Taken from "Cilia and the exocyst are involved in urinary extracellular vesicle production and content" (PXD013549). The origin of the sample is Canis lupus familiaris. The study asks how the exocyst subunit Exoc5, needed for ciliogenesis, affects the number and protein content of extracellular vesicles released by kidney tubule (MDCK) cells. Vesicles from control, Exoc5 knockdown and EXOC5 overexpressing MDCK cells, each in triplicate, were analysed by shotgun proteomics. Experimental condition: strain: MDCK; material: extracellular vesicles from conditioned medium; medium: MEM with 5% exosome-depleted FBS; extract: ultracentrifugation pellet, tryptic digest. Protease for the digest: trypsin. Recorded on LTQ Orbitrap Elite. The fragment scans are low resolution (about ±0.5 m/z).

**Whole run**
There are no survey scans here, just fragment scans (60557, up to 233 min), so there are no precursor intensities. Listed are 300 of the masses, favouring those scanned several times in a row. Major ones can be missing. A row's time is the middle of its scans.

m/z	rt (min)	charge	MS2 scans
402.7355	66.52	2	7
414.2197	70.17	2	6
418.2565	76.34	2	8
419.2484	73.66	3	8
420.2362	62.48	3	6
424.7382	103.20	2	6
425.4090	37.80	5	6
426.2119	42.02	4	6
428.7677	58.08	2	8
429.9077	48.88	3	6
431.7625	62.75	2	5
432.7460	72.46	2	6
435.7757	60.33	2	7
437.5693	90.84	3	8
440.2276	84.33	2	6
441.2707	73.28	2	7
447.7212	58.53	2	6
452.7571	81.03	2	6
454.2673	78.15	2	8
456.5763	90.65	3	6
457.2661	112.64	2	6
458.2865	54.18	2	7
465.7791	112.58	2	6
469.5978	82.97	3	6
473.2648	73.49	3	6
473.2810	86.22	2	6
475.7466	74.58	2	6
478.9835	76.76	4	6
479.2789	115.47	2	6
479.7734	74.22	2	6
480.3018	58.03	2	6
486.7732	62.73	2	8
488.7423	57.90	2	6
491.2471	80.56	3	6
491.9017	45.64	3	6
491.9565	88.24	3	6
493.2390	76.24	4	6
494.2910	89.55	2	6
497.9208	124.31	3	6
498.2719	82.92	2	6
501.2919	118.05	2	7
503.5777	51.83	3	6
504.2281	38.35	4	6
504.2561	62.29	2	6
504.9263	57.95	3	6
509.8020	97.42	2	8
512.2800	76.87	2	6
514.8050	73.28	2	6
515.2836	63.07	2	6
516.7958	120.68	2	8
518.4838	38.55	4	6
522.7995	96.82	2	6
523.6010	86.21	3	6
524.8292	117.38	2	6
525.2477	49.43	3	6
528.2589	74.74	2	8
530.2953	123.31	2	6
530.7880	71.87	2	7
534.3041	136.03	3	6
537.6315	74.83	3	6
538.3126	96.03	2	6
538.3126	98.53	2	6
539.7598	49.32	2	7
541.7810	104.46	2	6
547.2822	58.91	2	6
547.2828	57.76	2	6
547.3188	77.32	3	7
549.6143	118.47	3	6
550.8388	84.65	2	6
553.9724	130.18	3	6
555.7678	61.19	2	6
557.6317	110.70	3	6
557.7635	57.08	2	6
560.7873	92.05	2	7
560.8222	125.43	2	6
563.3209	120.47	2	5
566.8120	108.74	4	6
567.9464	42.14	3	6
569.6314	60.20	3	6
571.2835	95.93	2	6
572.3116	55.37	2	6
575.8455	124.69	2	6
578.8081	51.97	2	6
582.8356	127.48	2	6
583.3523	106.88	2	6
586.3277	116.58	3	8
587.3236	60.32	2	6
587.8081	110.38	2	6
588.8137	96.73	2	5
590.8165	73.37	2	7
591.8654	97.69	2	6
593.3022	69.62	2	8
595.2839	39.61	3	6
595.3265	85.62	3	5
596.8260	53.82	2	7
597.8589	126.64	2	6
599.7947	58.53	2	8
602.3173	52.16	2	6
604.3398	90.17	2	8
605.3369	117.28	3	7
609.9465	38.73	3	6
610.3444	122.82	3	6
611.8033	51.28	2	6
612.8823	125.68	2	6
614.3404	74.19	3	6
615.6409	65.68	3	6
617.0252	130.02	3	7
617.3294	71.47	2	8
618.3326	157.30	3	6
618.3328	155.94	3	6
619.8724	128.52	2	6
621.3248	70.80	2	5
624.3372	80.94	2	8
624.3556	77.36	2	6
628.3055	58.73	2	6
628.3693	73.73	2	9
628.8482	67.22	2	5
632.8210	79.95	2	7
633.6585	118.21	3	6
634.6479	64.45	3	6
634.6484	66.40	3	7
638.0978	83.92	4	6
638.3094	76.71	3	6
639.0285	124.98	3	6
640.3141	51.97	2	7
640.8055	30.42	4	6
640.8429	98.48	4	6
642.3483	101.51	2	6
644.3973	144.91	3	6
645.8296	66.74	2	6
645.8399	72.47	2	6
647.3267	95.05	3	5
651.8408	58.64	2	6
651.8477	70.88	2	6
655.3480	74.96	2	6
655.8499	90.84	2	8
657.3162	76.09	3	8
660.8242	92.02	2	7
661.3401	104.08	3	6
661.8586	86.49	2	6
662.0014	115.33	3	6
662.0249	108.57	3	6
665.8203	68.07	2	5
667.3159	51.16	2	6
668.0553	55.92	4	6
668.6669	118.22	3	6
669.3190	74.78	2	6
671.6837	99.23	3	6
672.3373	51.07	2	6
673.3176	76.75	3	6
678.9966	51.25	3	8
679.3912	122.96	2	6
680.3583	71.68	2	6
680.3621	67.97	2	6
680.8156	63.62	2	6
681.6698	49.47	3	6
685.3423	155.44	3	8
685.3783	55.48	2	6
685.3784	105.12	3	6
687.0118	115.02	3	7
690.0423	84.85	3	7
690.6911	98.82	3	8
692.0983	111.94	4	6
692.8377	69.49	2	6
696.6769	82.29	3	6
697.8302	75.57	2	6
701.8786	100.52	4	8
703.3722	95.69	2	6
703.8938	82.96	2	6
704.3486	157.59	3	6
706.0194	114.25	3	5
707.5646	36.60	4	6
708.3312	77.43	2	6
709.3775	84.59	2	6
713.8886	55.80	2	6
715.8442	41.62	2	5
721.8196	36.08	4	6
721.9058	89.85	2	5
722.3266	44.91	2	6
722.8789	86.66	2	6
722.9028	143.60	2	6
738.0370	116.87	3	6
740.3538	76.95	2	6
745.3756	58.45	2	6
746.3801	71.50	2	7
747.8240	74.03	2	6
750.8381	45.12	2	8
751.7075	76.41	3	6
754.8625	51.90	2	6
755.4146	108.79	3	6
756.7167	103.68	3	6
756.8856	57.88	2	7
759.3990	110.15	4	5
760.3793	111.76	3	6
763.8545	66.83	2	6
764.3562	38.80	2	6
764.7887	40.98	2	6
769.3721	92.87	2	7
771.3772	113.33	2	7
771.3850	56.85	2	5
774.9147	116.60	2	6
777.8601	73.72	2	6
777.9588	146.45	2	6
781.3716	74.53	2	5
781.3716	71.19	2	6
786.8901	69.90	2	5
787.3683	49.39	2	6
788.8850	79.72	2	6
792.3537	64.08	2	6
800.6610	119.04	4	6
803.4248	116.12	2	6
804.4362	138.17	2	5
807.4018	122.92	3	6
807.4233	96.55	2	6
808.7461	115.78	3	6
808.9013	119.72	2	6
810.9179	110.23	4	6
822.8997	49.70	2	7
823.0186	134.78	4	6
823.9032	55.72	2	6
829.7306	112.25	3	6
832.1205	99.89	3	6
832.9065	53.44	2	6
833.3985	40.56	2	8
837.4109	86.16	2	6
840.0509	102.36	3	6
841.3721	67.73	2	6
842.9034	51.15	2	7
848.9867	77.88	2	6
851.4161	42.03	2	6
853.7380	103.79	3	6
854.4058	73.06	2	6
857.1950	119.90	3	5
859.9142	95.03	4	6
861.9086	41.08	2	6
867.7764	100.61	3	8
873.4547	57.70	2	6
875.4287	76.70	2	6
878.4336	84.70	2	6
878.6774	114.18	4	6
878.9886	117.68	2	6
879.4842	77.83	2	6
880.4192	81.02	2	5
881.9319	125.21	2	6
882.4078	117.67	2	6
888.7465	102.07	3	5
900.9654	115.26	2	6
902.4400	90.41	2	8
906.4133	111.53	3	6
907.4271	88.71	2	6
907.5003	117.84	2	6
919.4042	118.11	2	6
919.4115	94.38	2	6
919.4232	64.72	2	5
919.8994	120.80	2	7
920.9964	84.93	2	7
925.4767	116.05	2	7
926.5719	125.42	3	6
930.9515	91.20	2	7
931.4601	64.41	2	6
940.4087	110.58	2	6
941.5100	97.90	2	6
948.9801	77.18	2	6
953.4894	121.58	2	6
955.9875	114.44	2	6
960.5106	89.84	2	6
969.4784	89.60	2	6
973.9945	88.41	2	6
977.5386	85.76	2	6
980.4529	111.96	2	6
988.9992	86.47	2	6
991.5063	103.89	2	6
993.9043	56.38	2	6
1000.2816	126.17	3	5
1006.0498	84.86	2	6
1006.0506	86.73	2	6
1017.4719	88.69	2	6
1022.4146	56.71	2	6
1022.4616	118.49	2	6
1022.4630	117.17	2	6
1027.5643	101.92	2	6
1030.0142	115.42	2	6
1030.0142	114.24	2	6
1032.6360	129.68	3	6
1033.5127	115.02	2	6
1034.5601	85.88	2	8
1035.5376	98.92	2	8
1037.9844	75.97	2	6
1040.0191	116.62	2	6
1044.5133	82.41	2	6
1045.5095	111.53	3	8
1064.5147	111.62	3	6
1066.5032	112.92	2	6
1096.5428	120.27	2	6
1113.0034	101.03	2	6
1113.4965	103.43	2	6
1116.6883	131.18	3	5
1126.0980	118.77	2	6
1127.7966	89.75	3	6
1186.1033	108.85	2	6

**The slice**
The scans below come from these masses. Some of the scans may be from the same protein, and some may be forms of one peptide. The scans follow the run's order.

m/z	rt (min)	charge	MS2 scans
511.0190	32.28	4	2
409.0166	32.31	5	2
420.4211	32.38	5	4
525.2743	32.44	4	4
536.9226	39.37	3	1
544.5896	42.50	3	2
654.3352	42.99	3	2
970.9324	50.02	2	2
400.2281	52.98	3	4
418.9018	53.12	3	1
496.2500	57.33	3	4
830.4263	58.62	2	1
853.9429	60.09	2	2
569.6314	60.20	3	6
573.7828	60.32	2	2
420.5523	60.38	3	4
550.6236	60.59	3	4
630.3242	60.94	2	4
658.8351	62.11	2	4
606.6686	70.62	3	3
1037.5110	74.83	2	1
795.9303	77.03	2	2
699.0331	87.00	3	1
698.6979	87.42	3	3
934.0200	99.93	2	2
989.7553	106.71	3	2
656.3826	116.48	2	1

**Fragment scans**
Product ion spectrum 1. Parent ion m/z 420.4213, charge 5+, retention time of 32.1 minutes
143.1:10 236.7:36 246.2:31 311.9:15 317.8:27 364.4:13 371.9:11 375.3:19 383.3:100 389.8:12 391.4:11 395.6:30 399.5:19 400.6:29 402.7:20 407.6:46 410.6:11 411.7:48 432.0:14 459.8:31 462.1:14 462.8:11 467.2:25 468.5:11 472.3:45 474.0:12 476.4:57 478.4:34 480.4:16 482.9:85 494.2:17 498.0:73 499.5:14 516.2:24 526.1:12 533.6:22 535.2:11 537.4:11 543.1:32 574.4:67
ID: [Carbamidomethyl]-GLHHSAGPHPPGKGPAAPEAR (less likely, 10%); else GLH[Carbamidomethyl]HSAGPHPPGKGPAAPEAR (less likely, 10%); else GLHH[Carbamidomethyl]SAGPHPPGKGPAAPEAR (less likely, 10%); else GLHHSAGPH[Carbamidomethyl]PPGKGPAAPEAR (less likely, 5%)
The doubt is over which residue is modified.
Source protein: Anaphase-promoting complex subunit 2 (TPRN, A0A8C0MAY9), if the peptide is right
Labelled peaks for the leading candidate:
* 236.7 = y(4)++
* 246.2 = y(2)
* 375.3 = y(3)
* 472.3 = y(4)
* 476.4 = b(9)++
* 543.1 = y(5) or b(17)+++
* 574.4 = y(12)++

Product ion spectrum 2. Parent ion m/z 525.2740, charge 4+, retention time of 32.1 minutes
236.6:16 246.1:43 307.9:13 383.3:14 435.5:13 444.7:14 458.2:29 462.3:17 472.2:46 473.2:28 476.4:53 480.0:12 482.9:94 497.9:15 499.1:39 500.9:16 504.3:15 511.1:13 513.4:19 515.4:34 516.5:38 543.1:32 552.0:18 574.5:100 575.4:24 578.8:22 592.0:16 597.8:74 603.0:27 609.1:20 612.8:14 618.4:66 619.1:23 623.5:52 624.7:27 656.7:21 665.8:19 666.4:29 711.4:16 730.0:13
ID: GLHHSAGPH[Carbamidomethyl]PPGKGPAAPEAR (less likely, 20%); else [Carbamidomethyl]-GLHHSAGPHPPGKGPAAPEAR (less likely, 20%); else GLHH[Carbamidomethyl]SAGPHPPGKGPAAPEAR (less likely, 15%); else GLH[Carbamidomethyl]HSAGPHPPGKGPAAPEAR (less likely, 15%)
The doubt is over which residue is modified.
Source protein: Anaphase-promoting complex subunit 2 (TPRN, A0A8C0MAY9), if the peptide is right
Labelled peaks for the leading candidate:
* 236.6 = y(4)++
* 246.1 = y(2)
* 307.9 = b(3) or y(6)++
* 383.3 = y(12)+++
* 472.2 = y(4)
* 476.4 = b(9)++
* 543.1 = y(5)
* 574.5 = y(12)++
* 597.8 = y(18)+++
* 618.4 = b(19)+++
* 665.8 = b(13)++
* 711.4 = y(7)

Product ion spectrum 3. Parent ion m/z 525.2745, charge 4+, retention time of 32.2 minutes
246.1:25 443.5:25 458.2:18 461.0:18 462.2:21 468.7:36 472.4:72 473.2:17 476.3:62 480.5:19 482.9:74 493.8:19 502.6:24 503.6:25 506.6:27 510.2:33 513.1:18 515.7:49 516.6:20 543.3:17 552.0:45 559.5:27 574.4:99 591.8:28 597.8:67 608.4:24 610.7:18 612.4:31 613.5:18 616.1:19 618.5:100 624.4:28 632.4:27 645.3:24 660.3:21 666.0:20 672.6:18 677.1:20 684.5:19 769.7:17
ID: [Carbamidomethyl]-GLHHSAGPHPPGKGPAAPEAR (less likely, 20%); else GLHHSAGPH[Carbamidomethyl]PPGKGPAAPEAR (less likely, 20%); else GLHH[Carbamidomethyl]SAGPHPPGKGPAAPEAR (less likely, 15%); else GLH[Carbamidomethyl]HSAGPHPPGKGPAAPEAR (less likely, 15%)
The doubt is over which residue is modified.
Source protein: Anaphase-promoting complex subunit 2 (TPRN, A0A8C0MAY9), if the peptide is right
Labelled peaks for the leading candidate:
* 246.1 = y(2)
* 472.4 = y(4)
* 473.2 = y(4) 13C
* 476.3 = b(9)++
* 480.5 = y(15)+++
* 543.3 = y(5)
* 574.4 = y(12)++
* 660.3 = b(6)
* 666.0 = b(13)++

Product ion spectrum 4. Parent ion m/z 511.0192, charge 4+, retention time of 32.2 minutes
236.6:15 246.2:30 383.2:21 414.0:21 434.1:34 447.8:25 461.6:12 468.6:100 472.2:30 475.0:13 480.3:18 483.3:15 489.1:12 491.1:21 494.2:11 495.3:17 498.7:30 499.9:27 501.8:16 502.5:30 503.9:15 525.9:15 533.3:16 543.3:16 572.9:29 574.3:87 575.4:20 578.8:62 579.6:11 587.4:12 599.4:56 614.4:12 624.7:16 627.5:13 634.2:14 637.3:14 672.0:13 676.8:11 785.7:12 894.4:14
ID: GLHHSAGPHPPGKGPAAPEAR (almost certain, 99%)
Source protein: Anaphase-promoting complex subunit 2 (TPRN, A0A8C0MAY9)
Labelled peaks:
* 236.6 = y(4)++
* 246.2 = y(2)
* 447.8 = b(9)++
* 461.6 = y(14)+++
* 472.2 = y(4)
* 525.9 = y(11)++
* 533.3 = y(17)+++
* 543.3 = y(5)
* 574.3 = y(12)++
* 578.8 = y(18)+++
* 599.4 = b(19)+++
* 614.4 = y(6)
* 637.3 = b(13)++
* 785.7 = b(17)++
* 894.4 = b(9)

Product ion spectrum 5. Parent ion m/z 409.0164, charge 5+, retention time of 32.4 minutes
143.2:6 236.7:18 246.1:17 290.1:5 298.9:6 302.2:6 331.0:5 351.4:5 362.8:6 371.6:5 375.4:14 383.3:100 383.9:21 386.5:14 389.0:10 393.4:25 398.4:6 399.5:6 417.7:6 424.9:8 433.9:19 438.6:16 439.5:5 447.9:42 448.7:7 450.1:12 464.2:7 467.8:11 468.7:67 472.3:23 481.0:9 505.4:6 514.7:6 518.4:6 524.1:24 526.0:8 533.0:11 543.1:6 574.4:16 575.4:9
The same neutral mass as scan 4, at another charge and at about the same time. The peaks in common include scan 4's b(9)++, y(2), y(4), y(4)++ and y(12)++.
ID: GLHHSAGPHPPGKGPAAPEAR (almost certain, 99%)
Source protein: Anaphase-promoting complex subunit 2 (TPRN, A0A8C0MAY9)
Labelled peaks:
* 143.2 = a(2)
* 236.7 = y(4)++
* 246.1 = y(2)
* 290.1 = b(3)-H2O
* 375.4 = y(3)
* 383.3 = y(12)+++
* 447.9 = b(9)++
* 472.3 = y(4)
* 524.1 = b(17)+++
* 574.4 = y(12)++

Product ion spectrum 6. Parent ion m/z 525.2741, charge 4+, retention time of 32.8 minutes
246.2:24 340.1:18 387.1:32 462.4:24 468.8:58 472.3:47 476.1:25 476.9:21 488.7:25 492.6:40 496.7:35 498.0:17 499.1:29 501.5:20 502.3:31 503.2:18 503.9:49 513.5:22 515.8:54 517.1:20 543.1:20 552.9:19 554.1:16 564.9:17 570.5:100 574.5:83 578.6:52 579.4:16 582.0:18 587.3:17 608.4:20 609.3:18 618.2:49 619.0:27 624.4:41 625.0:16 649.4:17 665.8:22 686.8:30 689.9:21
ID: [Carbamidomethyl]-GLHHSAGPHPPGKGPAAPEAR (less likely, 20%); else GLH[Carbamidomethyl]HSAGPHPPGKGPAAPEAR (less likely, 15%); else GLHH[Carbamidomethyl]SAGPHPPGKGPAAPEAR (less likely, 15%); else GLHHSAGPH[Carbamidomethyl]PPGKGPAAPEAR (less likely, 10%)
The doubt is over which residue is modified.
Source protein: Anaphase-promoting complex subunit 2 (TPRN, A0A8C0MAY9), if the peptide is right
Labelled peaks for the leading candidate:
* 246.2 = y(2)
* 472.3 = y(4)
* 502.3 = b(4)
* 574.5 = y(12)++
* 624.4 = y(19)+++
* 665.8 = b(13)++

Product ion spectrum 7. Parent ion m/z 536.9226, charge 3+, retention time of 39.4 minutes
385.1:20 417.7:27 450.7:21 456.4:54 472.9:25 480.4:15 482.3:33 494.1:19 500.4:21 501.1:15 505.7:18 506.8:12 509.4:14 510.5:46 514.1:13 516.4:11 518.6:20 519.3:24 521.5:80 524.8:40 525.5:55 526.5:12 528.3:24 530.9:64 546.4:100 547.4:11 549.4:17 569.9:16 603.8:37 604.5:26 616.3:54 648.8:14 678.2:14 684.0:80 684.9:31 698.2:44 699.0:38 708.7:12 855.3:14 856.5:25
ID: EIC[Carbamidomethyl]DKEREC[Carbamidomethyl]LTR (almost certain, 99%)
Source protein: non-specific serine/threonine protein kinase (STK10, A0A8C0PY59)
Labelled peaks:
* 385.1 = b(3)-H2O
* 417.7 = y(6)++
* 456.4 = y(10)+++
* 482.3 = y(7)++
* 494.1 = y(11)+++
* 530.9 = b(8)++
* 546.4 = y(8)++
* 549.4 = y(4)
* 603.8 = y(9)++
* 678.2 = y(5)
* 684.0 = y(10)++

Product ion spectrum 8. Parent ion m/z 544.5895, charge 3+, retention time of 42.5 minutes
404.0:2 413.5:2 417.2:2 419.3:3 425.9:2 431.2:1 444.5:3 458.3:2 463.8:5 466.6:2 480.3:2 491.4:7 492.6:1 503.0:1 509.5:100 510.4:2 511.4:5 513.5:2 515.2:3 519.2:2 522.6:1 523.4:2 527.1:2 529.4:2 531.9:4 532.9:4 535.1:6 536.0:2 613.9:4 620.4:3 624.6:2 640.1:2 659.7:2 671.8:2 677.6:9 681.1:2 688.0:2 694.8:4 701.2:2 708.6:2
ID: DWLQEQMSAPPSSR (about even, 55%)
Source protein: Serine protease 56 (PRSS56, A0A8C0RSH6), if the peptide is right
Labelled peaks:
* 509.5 = b(8)++
* 677.6 = b(12)-NH3++

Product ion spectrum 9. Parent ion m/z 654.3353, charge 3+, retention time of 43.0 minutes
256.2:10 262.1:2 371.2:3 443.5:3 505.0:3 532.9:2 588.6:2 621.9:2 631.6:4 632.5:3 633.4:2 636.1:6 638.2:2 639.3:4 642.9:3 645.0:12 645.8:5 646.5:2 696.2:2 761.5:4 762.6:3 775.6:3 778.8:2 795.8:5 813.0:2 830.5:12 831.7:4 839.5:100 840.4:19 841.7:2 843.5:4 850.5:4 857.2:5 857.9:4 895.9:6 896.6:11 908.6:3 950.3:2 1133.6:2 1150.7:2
ID: [Carbamidomethyl]-IISSIEQKEENKGGEDK (highly likely, 85%)
Source protein: 14-3-3 protein epsilon (YWHAE, A0A8I3NMG3)
Labelled peaks:
* 256.2 = a(2)
* 262.1 = y(2)
* 371.2 = b(3)
* 795.8 = y(14)++
* 830.5 = y(15)-H2O++
* 839.5 = y(15)++
* 850.5 = b(15)++
* 895.9 = y(16)++
* 1133.6 = y(10)

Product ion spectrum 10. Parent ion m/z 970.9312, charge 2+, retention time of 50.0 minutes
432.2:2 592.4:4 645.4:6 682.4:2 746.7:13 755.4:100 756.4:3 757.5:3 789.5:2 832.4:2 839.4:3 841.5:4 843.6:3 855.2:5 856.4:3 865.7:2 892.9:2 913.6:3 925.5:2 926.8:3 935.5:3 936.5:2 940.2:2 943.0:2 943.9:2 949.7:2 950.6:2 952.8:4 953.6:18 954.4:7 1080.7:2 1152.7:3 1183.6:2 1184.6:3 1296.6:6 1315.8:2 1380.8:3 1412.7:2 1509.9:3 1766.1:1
ID: NDSDPPYGQQGHPNTWK (almost certain, 99%)
Source protein: LIM domain containing preferred translocation partner in lipoma (LPP, A0A8C0Z1I3)
Labelled peaks:
* 432.2 = b(4)
* 645.4 = y(5)
* 746.7 = y(13)-H2O++
* 755.4 = y(13)++
* 789.5 = b(7)
* 839.4 = y(7)
* 950.6 = y(8)-NH3
* 1152.7 = y(10)
* 1296.6 = b(12)
* 1412.7 = y(12)
* 1509.9 = y(13)

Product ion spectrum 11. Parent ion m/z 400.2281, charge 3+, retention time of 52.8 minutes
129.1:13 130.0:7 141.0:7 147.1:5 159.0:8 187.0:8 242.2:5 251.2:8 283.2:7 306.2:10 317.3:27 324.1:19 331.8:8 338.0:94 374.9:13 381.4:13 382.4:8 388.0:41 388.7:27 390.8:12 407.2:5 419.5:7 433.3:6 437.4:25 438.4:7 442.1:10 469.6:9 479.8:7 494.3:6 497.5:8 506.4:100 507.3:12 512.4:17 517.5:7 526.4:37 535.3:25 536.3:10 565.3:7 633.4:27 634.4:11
ID: GEHLKPEFLK via the M+1 peak (almost certain, 99%)
Source protein: glutathione transferase (LOC119877610, A0A8C0RRA9)
Labelled peaks:
* 129.1 = y(1)-H2O
* 147.1 = y(1)
* 187.0 = b(2)
* 242.2 = y(2)-H2O
* 283.2 = b(5)++
* 306.2 = b(3)-H2O
* 317.3 = y(5)++
* 324.1 = b(3)
* 331.8 = b(6)++
* 338.0 = y(8)+++
* 381.4 = y(6)++
* 407.2 = y(3)
* 506.4 = y(8)++
* 526.4 = b(9)++
* 536.3 = y(4)
* 565.3 = b(5)
* 633.4 = y(5)
* 634.4 = y(5) 13C

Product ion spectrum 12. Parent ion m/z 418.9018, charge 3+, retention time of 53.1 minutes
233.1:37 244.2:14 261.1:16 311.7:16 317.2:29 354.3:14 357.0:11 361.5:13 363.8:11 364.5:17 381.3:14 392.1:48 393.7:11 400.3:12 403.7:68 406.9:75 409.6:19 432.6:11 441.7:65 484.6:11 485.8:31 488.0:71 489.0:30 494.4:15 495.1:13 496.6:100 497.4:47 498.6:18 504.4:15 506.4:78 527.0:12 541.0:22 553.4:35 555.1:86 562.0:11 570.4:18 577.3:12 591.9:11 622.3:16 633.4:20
ID: [Carbamidomethyl]-GEHLKPEFLK (about even, 60%); else GE[Carbamidomethyl]HLKPEFLK (less likely, 20%)
The doubt is over which residue is modified.
Source protein: glutathione transferase (LOC119877610, A0A8C0RRA9), if the peptide is right
Labelled peaks for the leading candidate:
* 244.2 = b(2)
* 311.7 = b(5)++
* 317.2 = y(5)++
* 381.3 = b(3) or y(6)++
* 494.4 = b(4)
* 506.4 = y(8)++
* 555.1 = b(9)++
* 622.3 = b(5)
* 633.4 = y(5)

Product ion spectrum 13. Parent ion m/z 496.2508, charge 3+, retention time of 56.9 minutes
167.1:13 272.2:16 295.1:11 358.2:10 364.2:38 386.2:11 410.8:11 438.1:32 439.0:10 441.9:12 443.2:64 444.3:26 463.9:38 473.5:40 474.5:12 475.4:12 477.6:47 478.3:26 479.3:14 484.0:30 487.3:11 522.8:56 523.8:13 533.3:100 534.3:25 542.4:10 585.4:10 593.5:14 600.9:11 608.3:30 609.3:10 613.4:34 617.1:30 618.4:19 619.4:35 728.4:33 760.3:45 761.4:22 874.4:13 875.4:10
ID: RGNDVAFH[Carbamidomethyl]FNPR (highly likely, 90%)
Source protein: Galectin-3 (LGALS3, P38486)
Labelled peaks:
* 272.2 = y(2)
* 364.2 = y(5)++
* 386.2 = y(3)
* 438.1 = y(6)++ or b(11)+++
* 443.2 = b(4)
* 444.3 = b(4) 13C
* 473.5 = y(7)++
* 477.6 = b(8)++
* 522.8 = y(8)++
* 533.3 = y(4)
* 534.3 = y(4) 13C
* 542.4 = b(9)-H2O++ or b(5)
* 608.3 = b(10)++
* 613.4 = b(6)
* 760.3 = b(7)
* 761.4 = b(7) 13C
* 874.4 = y(6)

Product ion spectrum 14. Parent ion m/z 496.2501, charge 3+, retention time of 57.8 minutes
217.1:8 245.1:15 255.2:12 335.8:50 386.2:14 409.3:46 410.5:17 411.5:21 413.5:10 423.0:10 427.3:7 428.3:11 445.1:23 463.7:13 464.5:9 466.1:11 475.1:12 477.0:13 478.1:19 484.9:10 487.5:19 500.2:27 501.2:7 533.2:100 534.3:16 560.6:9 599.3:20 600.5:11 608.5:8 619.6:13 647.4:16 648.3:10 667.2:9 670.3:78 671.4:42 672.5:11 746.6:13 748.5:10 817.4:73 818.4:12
ID: RGND[Carbamidomethyl]VAFHFNPR (less likely, 35%); else [Carbamidomethyl]-RGNDVAFHFNPR (less likely, 25%)
The doubt is over which residue is modified.
Source protein: Galectin-3 (LGALS3, P38486), if the peptide is right
Labelled peaks for the leading candidate:
* 255.2 = y(2)-NH3
* 335.8 = b(6)++
* 386.2 = y(3)
* 409.3 = y(6)++ or b(7)++
* 478.1 = b(8)++
* 500.2 = b(4)
* 501.2 = b(4) 13C
* 533.2 = y(4)
* 534.3 = y(4) 13C
* 599.3 = b(5)
* 608.5 = b(10)++
* 670.3 = y(5) or b(6)
* 817.4 = y(6) or b(7)

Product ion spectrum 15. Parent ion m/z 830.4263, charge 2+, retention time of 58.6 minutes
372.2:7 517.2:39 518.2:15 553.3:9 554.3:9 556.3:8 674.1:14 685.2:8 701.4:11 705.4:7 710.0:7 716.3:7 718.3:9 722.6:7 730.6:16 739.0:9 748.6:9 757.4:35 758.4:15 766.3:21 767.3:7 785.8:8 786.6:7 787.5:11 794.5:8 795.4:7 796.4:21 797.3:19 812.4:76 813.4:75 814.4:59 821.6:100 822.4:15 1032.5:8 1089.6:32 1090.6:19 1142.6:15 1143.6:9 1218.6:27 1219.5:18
ID: EALKEGGGSLAEYHAK (almost certain, 99%)
Source protein: Apolipoprotein A-I (APOA1, P15497, Bos taurus), a common contaminant
Labelled peaks:
* 517.2 = y(10)++
* 553.3 = b(5)-H2O
* 554.3 = b(5)-NH3
* 674.1 = y(13)++
* 701.4 = y(6)-NH3
* 718.3 = y(6)
* 730.6 = y(14)++
* 757.4 = b(15)++
* 812.4 = b(9)-NH3
* 821.6 = precursor-H2O++
* 1032.5 = y(10)
* 1089.6 = y(11)
* 1090.6 = y(11) 13C
* 1142.6 = b(12)
* 1143.6 = b(12) 13C
* 1218.6 = y(12)
* 1219.5 = y(12) 13C

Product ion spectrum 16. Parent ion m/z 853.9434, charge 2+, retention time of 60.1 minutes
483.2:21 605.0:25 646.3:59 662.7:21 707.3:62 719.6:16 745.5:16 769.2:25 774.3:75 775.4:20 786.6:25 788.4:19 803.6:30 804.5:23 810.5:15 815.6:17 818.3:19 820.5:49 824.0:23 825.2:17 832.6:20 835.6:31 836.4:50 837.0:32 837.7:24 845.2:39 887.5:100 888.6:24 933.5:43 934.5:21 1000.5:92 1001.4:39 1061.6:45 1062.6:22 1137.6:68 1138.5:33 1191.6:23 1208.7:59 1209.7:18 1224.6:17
ID: VAVNDAHLLQYNH[Carbamidomethyl]R (more likely than not, 70%)
Source protein: Galectin-3 (LGALS3, P38486), if the peptide is right
Labelled peaks:
* 483.2 = y(3)
* 605.0 = y(9)++
* 646.3 = y(4)
* 662.7 = y(10)++
* 707.3 = b(7)
* 719.6 = y(11)++
* 769.2 = y(12)++
* 774.3 = y(5)
* 775.4 = y(5) 13C
* 820.5 = b(8)
* 845.2 = precursor-H2O++
* 887.5 = y(6)
* 888.6 = y(6) 13C
* 933.5 = b(9)
* 934.5 = b(9) 13C
* 1000.5 = y(7)
* 1001.4 = y(7) 13C
* 1061.6 = b(10)
* 1062.6 = b(10) 13C
* 1137.6 = y(8)
* 1138.5 = y(8) 13C
* 1191.6 = y(9)-NH3
* 1208.7 = y(9)
* 1209.7 = y(9) 13C
* 1224.6 = b(11)

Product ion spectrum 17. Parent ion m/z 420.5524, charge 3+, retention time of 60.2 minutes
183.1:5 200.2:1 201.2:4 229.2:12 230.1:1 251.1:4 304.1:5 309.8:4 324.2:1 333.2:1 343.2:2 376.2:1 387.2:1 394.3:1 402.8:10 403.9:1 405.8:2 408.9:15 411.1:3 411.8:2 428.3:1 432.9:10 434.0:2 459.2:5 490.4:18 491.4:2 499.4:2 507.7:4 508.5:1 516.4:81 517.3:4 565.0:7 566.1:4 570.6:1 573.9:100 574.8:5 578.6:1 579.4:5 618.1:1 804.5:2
ID: LDNIWGKEER (almost certain, 99%)
Source protein: Galectin-3 (LGALS3, P38486)
Labelled peaks:
* 201.2 = a(2)
* 229.2 = b(2)
* 304.1 = y(2)
* 309.8 = y(5)++
* 402.8 = y(6)++
* 459.2 = y(7)++
* 516.4 = y(8)++
* 565.0 = y(9)-H2O++
* 573.9 = y(9)++
* 804.5 = y(6)

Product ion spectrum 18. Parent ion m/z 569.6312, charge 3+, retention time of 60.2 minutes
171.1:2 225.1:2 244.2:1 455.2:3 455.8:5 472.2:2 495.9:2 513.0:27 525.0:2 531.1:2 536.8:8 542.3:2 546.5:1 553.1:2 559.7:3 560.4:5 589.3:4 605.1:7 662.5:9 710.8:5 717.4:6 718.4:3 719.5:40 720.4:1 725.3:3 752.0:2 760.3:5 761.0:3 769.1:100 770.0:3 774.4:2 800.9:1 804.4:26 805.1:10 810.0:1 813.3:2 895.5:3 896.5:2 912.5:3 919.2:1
ID: VAVNDAH[Carbamidomethyl]LLQYNHR (more likely than not, 70%)
Source protein: Galectin-3 (LGALS3, P38486), if the peptide is right
Labelled peaks:
* 171.1 = b(2)
* 472.2 = y(7)++
* 495.9 = b(9)++
* 513.0 = y(12)+++
* 536.8 = y(13)+++
* 542.3 = a(6)
* 589.3 = y(4)
* 605.1 = y(9)++
* 662.5 = y(10)++
* 717.4 = y(5)
* 718.4 = y(5) 13C
* 719.5 = y(11)++
* 769.1 = y(12)++
* 804.4 = y(13)++

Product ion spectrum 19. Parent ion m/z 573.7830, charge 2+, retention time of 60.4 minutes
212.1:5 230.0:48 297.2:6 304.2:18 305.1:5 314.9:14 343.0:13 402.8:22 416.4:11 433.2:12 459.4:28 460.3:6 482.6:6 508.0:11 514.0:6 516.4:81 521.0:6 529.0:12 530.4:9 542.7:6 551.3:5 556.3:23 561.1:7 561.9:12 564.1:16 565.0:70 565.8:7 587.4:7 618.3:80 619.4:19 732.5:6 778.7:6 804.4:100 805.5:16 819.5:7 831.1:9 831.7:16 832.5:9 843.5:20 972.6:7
Against scan 17, the neutral mass is about 113.08 Da lighter. The peaks in common include that scan's y(2), y(6), y(6)++, y(7)++ and y(8)++.
ID: DNIWGKEER (almost certain, 99%)
Source protein: Galectin-3 (LGALS3, P38486)
Labelled peaks:
* 212.1 = b(2)-H2O
* 230.0 = b(2)
* 304.2 = y(2)
* 402.8 = y(6)++
* 433.2 = y(3)
* 459.4 = y(7)++
* 516.4 = y(8)++
* 565.0 = precursor-H2O++
* 618.3 = y(5)
* 619.4 = y(5) 13C
* 804.4 = y(6)
* 805.5 = y(6) 13C
* 843.5 = b(7)
* 972.6 = b(8)

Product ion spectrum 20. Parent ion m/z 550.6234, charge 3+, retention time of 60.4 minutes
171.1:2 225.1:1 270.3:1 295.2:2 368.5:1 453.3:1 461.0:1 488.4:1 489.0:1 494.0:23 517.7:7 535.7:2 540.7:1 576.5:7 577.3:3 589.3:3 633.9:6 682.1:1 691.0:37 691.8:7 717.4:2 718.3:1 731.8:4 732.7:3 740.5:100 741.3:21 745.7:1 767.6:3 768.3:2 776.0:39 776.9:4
ID: VAVNDAHLLQYNHR (almost certain, 99%)
Source protein: Galectin-3 (LGALS3, P38486)
Labelled peaks:
* 171.1 = b(2)
* 494.0 = y(12)+++
* 517.7 = y(13)+++
* 576.5 = y(9)++
* 589.3 = y(4)
* 633.9 = y(10)++
* 691.0 = y(11)++
* 717.4 = y(5)
* 718.3 = y(5) 13C
* 740.5 = y(12)++
* 776.0 = y(13)++

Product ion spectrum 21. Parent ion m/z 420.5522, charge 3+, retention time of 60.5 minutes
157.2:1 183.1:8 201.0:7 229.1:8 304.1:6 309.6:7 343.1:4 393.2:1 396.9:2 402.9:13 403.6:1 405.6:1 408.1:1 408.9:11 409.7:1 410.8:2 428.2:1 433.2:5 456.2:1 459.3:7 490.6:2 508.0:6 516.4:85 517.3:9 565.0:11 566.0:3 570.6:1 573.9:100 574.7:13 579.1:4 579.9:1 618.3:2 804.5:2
The same precursor as scan 17 and at about the same time. Recurring here: that scan's b(2), y(2), y(5)++, y(6)++, y(7)++, y(8)++ and y(9)++.
ID: LDNIWGKEER (almost certain, 99%)
Source protein: Galectin-3 (LGALS3, P38486)
Labelled peaks:
* 229.1 = b(2)
* 304.1 = y(2)
* 309.6 = y(5)++
* 343.1 = b(3)
* 402.9 = y(6)++
* 433.2 = y(3)
* 456.2 = b(4)
* 459.3 = y(7)++
* 516.4 = y(8)++
* 565.0 = y(9)-H2O++
* 573.9 = y(9)++
* 618.3 = y(5)

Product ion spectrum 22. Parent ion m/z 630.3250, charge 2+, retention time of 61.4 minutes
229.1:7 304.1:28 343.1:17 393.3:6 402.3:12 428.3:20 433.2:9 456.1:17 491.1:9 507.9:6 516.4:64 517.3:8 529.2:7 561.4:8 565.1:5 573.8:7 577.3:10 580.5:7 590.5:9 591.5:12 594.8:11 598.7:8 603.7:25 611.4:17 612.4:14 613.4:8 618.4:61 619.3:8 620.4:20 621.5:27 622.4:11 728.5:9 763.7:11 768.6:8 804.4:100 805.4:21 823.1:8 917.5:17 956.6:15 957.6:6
Same neutral mass as scan 17, in a different charge state. Shared peaks include scan 17's b(2), y(2), y(6), y(8)++ and y(9)++.
ID: LDNIWGKEER (almost certain, 99%)
Source protein: Galectin-3 (LGALS3, P38486)
Labelled peaks:
* 229.1 = b(2)
* 304.1 = y(2)
* 343.1 = b(3)
* 428.3 = a(4)
* 433.2 = y(3)
* 456.1 = b(4)
* 516.4 = y(8)++
* 561.4 = y(4)
* 573.8 = y(9)++
* 618.4 = y(5)
* 619.3 = y(5) 13C
* 621.5 = precursor-H2O++
* 804.4 = y(6)
* 805.4 = y(6) 13C
* 917.5 = y(7)
* 956.6 = b(8)
* 957.6 = b(8) 13C

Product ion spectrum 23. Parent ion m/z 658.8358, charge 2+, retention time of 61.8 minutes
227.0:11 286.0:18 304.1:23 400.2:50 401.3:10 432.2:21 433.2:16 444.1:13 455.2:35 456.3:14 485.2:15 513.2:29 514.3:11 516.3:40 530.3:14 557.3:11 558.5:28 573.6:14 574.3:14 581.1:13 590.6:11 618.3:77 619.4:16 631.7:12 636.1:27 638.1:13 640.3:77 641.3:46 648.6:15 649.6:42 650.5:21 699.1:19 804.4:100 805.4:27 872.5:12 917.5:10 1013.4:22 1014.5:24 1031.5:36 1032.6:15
Against scan 22, the neutral mass is about 57.02 Da heavier. The peaks in common include that scan's y(2), y(5), y(6), y(7) and y(8)++. Moved by the same mass: scan 22's b(2) to 286.0, b(3) to 400.2, b(4) to 513.2.
ID: [Carbamidomethyl]-LDNIWGKEER (highly likely, 85%)
Source protein: Galectin-3 (LGALS3, P38486)
Labelled peaks:
* 286.0 = b(2)
* 304.1 = y(2)
* 400.2 = b(3)
* 401.3 = b(3) 13C
* 485.2 = a(4)
* 513.2 = b(4)
* 514.3 = b(4) 13C
* 516.3 = y(8)++
* 618.3 = y(5)
* 619.4 = y(5) 13C
* 649.6 = precursor-H2O++
* 804.4 = y(6)
* 805.4 = y(6) 13C
* 917.5 = y(7)
* 1031.5 = y(8)
* 1032.6 = y(8) 13C

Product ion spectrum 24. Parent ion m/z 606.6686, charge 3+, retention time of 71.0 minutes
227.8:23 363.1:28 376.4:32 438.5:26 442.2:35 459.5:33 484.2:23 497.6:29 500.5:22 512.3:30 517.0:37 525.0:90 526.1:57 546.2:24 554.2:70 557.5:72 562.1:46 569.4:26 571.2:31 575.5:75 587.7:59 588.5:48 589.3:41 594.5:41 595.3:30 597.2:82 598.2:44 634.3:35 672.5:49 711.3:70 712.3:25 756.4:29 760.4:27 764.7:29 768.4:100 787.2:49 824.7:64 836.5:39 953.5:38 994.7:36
ID: ARVEAALGPELVQEAHK (almost certain, 99%)
Source protein: glutathione transferase (LOC119877610, A0A8C0RRA9)
Labelled peaks:
* 484.2 = y(4)
* 497.6 = b(10)++
* 554.2 = y(10)++ or b(11)++
* 711.3 = y(6) or b(7)
* 768.4 = b(8)
* 836.5 = b(16)++
* 953.5 = y(8)

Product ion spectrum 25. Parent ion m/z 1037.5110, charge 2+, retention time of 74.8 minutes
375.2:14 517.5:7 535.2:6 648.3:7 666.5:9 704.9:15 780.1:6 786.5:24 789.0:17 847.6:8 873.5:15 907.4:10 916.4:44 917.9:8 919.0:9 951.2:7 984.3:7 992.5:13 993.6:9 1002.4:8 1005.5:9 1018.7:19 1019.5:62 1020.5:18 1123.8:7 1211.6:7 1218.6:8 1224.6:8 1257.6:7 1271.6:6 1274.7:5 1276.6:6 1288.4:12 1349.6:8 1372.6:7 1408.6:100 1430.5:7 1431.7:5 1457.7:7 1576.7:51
ID: LEGPTPAPSTSYSPQADSLR (highly likely, 90%)
Source protein: Tight junction protein 1 (TJP1, O97758)
Labelled peaks:
* 375.2 = y(3)
* 648.3 = b(7)-H2O
* 666.5 = b(7)
* 704.9 = y(13)++
* 780.1 = y(15)-H2O++
* 786.5 = y(7)
* 789.0 = y(15)++
* 873.5 = y(8)
* 907.4 = y(18)-H2O++
* 916.4 = y(18)++
* 1018.7 = y(9)-H2O
* 1019.5 = y(9)-NH3
* 1224.6 = y(11)
* 1271.6 = b(13)-NH3
* 1288.4 = b(13)
* 1408.6 = y(13)
* 1576.7 = y(15)

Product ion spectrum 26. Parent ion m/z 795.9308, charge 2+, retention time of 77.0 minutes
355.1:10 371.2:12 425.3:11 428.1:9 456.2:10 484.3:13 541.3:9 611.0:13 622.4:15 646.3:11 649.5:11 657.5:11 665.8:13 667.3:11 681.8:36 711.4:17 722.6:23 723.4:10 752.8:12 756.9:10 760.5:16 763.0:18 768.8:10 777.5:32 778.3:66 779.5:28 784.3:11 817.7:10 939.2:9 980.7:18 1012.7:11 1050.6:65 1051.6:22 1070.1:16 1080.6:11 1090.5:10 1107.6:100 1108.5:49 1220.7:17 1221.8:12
ID: VEAALGPELVQEAHK (almost certain, 99%)
Source protein: glutathione transferase (LOC119877610, A0A8C0RRA9)
Labelled peaks:
* 355.1 = y(3)
* 371.2 = b(4)
* 456.2 = a(5)
* 484.3 = y(4) or b(5)
* 541.3 = b(6)
* 611.0 = y(11)++
* 646.3 = y(12)++
* 681.8 = y(13)++
* 711.4 = y(6)
* 1050.6 = y(9)
* 1051.6 = y(9) 13C
* 1090.5 = b(11)-NH3 or y(10)-NH3
* 1107.6 = y(10)
* 1108.5 = y(10) 13C
* 1220.7 = y(11)
* 1221.8 = y(11) 13C

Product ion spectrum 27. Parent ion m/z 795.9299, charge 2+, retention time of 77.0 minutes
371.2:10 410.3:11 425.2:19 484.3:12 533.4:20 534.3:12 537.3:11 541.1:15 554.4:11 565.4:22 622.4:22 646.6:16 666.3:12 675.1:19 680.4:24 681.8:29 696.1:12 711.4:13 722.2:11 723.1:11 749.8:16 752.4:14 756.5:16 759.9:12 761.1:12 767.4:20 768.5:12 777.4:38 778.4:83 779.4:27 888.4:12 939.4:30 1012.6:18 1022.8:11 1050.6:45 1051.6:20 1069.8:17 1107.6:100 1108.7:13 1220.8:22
The same precursor as scan 26 and at about the same time. Recurring here: that scan's b(4), y(6), y(9), y(10), y(11) and y(12)++.
ID: VEAALGPELVQEAHK (almost certain, 99%)
Source protein: glutathione transferase (LOC119877610, A0A8C0RRA9)
Labelled peaks:
* 371.2 = b(4)
* 484.3 = y(4) or b(5)
* 554.4 = y(10)++
* 646.6 = y(12)++
* 711.4 = y(6)
* 767.4 = b(8)
* 768.5 = b(8) 13C
* 1050.6 = y(9)
* 1051.6 = y(9) 13C
* 1107.6 = y(10)
* 1108.7 = y(10) 13C
* 1220.8 = y(11)

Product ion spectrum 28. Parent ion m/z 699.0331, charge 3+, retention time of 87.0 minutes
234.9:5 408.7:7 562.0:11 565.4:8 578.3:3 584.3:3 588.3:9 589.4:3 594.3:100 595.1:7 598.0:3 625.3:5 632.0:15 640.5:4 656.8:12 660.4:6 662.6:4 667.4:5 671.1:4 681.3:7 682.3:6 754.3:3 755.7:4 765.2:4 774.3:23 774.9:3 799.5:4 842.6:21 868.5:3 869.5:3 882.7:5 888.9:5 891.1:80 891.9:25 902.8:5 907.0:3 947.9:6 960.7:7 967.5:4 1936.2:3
ID: SLLPHFSGQPVDQERLDR via the M+1 peak (almost certain, 99%)
Source protein: glutathione transferase (LOC119877610, A0A8C0RRA9)
Labelled peaks:
* 408.7 = y(6)++
* 562.0 = y(14)+++
* 588.3 = y(15)-H2O+++
* 594.3 = y(15)+++
* 656.8 = y(11)++
* 667.4 = a(6)
* 754.3 = a(7)
* 774.3 = y(13)++
* 799.5 = y(6)-NH3
* 842.6 = y(14)++
* 891.1 = y(15)++
* 947.9 = y(16)++
* 960.7 = b(17)++
* 967.5 = b(9)

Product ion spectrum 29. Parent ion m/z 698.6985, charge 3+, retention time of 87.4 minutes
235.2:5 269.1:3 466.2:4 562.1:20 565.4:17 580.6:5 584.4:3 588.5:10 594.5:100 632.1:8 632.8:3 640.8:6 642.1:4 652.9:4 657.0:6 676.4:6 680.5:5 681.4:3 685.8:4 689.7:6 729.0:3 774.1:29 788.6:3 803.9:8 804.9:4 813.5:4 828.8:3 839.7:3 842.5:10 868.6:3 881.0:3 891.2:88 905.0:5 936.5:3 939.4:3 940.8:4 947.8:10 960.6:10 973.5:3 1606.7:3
ID: SLLPHFSGQPVDQERLDR (highly likely, 90%)
Source protein: glutathione transferase (LOC119877610, A0A8C0RRA9)
Labelled peaks:
* 466.2 = y(7)++
* 562.1 = y(14)+++
* 588.5 = y(15)-H2O+++
* 594.5 = y(15)+++
* 632.1 = y(16)+++
* 640.8 = b(17)+++
* 657.0 = y(11)++
* 774.1 = y(13)++
* 842.5 = y(14)++
* 891.2 = y(15)++
* 947.8 = y(16)++
* 960.6 = b(17)++

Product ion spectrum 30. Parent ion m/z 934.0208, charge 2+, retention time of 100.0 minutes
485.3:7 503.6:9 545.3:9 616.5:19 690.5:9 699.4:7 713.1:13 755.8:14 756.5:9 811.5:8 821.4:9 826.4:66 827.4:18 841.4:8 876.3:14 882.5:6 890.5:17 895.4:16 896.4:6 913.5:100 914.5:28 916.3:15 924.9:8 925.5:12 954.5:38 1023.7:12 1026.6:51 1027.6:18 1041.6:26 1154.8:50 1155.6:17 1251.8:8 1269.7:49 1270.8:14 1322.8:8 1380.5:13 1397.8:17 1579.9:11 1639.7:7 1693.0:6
ID: VQELQDKLSPLAQELR (almost certain, 99%)
Source protein: Apolipoprotein A-I (APOA1, P15497, Bos taurus), a common contaminant
Labelled peaks:
* 545.3 = y(4)
* 616.5 = y(5)
* 690.5 = y(12)-H2O++
* 699.4 = y(12)++
* 755.8 = y(13)++
* 811.5 = y(14)-H2O++
* 826.4 = y(7)
* 827.4 = y(7) 13C
* 841.4 = b(7)
* 913.5 = y(8)
* 914.5 = y(8) 13C
* 924.9 = precursor-H2O++
* 954.5 = b(8)
* 1023.7 = b(9)-H2O
* 1026.6 = y(9)
* 1027.6 = y(9) 13C
* 1041.6 = b(9)
* 1154.8 = y(10)
* 1155.6 = y(10) 13C
* 1269.7 = y(11)
* 1270.8 = y(11) 13C
* 1322.8 = b(12)
* 1397.8 = y(12)
* 1579.9 = b(14)
* 1693.0 = b(15)

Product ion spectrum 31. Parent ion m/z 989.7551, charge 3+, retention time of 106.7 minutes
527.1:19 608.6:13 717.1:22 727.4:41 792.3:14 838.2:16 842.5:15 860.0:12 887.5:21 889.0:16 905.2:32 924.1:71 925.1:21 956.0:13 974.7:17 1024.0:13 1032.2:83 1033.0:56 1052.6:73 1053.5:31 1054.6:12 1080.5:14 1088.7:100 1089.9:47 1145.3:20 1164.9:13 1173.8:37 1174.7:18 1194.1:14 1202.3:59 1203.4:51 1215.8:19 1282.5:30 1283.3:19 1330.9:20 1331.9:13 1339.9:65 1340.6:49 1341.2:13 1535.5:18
ID: C[Carbamidomethyl]EDC[Carbamidomethyl]GGLLSEGDNQGC[Carbamidomethyl]YPLDGHILC[Carbamidomethyl]K (almost certain, 99%)
Source protein: LIM domain containing preferred translocation partner in lipoma (LPP, A0A8C0Z1I3)
Labelled peaks:
* 527.1 = y(9)++
* 608.6 = y(10)++
* 717.1 = y(12)++
* 727.4 = y(6)
* 792.3 = b(7)
* 838.2 = y(14)++
* 842.5 = y(7)
* 905.2 = b(8)
* 924.1 = y(16)++
* 1032.2 = y(18)++
* 1052.6 = y(9)
* 1053.5 = y(9) 13C
* 1088.7 = y(19)++
* 1145.3 = y(20)++
* 1173.8 = y(21)++
* 1202.3 = y(22)++
* 1215.8 = y(10)
* 1282.5 = y(23)++
* 1339.9 = y(24)++
* 1535.5 = b(14)

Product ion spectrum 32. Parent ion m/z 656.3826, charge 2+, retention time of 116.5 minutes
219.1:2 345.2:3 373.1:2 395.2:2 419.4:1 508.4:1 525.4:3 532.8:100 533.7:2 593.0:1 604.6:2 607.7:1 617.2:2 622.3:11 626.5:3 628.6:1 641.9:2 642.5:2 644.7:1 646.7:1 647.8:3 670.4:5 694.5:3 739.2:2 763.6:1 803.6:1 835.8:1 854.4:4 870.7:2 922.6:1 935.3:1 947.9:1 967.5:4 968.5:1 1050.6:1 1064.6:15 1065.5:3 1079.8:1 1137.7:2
ID: PFQLRPVELGR (almost certain, 99%)
Source protein: glutathione transferase (LOC119877610, A0A8C0RRA9)
Labelled peaks:
* 525.4 = y(9)-H2O++
* 670.4 = y(6)
* 967.5 = b(8)
* 968.5 = b(8) 13C
* 1137.7 = b(10)

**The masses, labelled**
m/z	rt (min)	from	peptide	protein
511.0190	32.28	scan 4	GLHHSAGPHPPGKGPAAPEAR	TPRN
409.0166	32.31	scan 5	GLHHSAGPHPPGKGPAAPEAR	TPRN
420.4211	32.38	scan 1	[Carbamidomethyl]-GLHHSAGPHPPGKGPAAPEAR (only a guess)	TPRN, if the peptide is right
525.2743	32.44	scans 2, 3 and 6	[Carbamidomethyl]-GLHHSAGPHPPGKGPAAPEAR (only a guess)	TPRN, if the peptide is right
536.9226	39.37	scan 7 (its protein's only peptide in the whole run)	EIC[Carbamidomethyl]DKEREC[Carbamidomethyl]LTR	STK10 (rests on one peptide)
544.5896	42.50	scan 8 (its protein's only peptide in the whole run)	DWLQEQMSAPPSSR (uncertain)	PRSS56, if the peptide is right (rests on one peptide)
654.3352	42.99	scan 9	[Carbamidomethyl]-IISSIEQKEENKGGEDK	YWHAE
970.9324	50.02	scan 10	NDSDPPYGQQGHPNTWK	LPP
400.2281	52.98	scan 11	GEHLKPEFLK via the M+1 peak	glutathione transferase (A0A8C0RRA9)
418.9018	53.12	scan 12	[Carbamidomethyl]-GEHLKPEFLK (uncertain)	glutathione transferase (A0A8C0RRA9), if the peptide is right
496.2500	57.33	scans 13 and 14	RGNDVAFH[Carbamidomethyl]FNPR	LGALS3
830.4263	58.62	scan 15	EALKEGGGSLAEYHAK	APOA1 of Bos taurus, a contaminant
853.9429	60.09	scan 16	VAVNDAHLLQYNH[Carbamidomethyl]R (uncertain)	LGALS3, if the peptide is right
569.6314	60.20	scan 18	VAVNDAH[Carbamidomethyl]LLQYNHR (uncertain)	LGALS3, if the peptide is right
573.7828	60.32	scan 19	DNIWGKEER	LGALS3
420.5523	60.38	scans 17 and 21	LDNIWGKEER	LGALS3
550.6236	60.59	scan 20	VAVNDAHLLQYNHR	LGALS3
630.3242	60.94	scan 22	LDNIWGKEER	LGALS3
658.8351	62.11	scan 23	[Carbamidomethyl]-LDNIWGKEER	LGALS3
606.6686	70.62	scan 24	ARVEAALGPELVQEAHK	glutathione transferase (A0A8C0RRA9)
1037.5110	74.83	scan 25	LEGPTPAPSTSYSPQADSLR	TJP1
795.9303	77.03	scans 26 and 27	VEAALGPELVQEAHK	glutathione transferase (A0A8C0RRA9)
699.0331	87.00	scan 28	SLLPHFSGQPVDQERLDR via the M+1 peak	glutathione transferase (A0A8C0RRA9)
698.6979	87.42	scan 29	SLLPHFSGQPVDQERLDR	glutathione transferase (A0A8C0RRA9)
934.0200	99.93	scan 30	VQELQDKLSPLAQELR	APOA1 of Bos taurus, a contaminant
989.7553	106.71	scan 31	C[Carbamidomethyl]EDC[Carbamidomethyl]GGLLSEGDNQGC[Carbamidomethyl]YPLDGHILC[Carbamidomethyl]K	LPP
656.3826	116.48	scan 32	PFQLRPVELGR	glutathione transferase (A0A8C0RRA9)

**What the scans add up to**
- Scans 10 and 31: 2 peptides of LIM domain containing preferred translocation partner in lipoma (LPP, A0A8C0Z1I3). These scans cover residues 363-379 and 621-646 of its 664 residues.
- Scans 11, 24, 26, 27, 28, 29 and 32: 5 peptides of glutathione transferase (LOC119877610, A0A8C0RRA9). These scans cover residues 27-47, 118-135 and 196-212 of its 242 residues. Scan 12 may belong here too.
- Scans 13, 17, 19, 20, 21, 22 and 23: 4 peptides of Galectin-3 (LGALS3, P38486). These scans cover residues 197-208, 223-232 and 257-270 of its 296 residues. Scans 14, 16 and 18 may belong here too.
- Scans 15 and 30: 2 peptides of Apolipoprotein A-I (APOA1, P15497, Bos taurus), a common contaminant. These scans cover residues 157-172 and 202-217 of its 265 residues.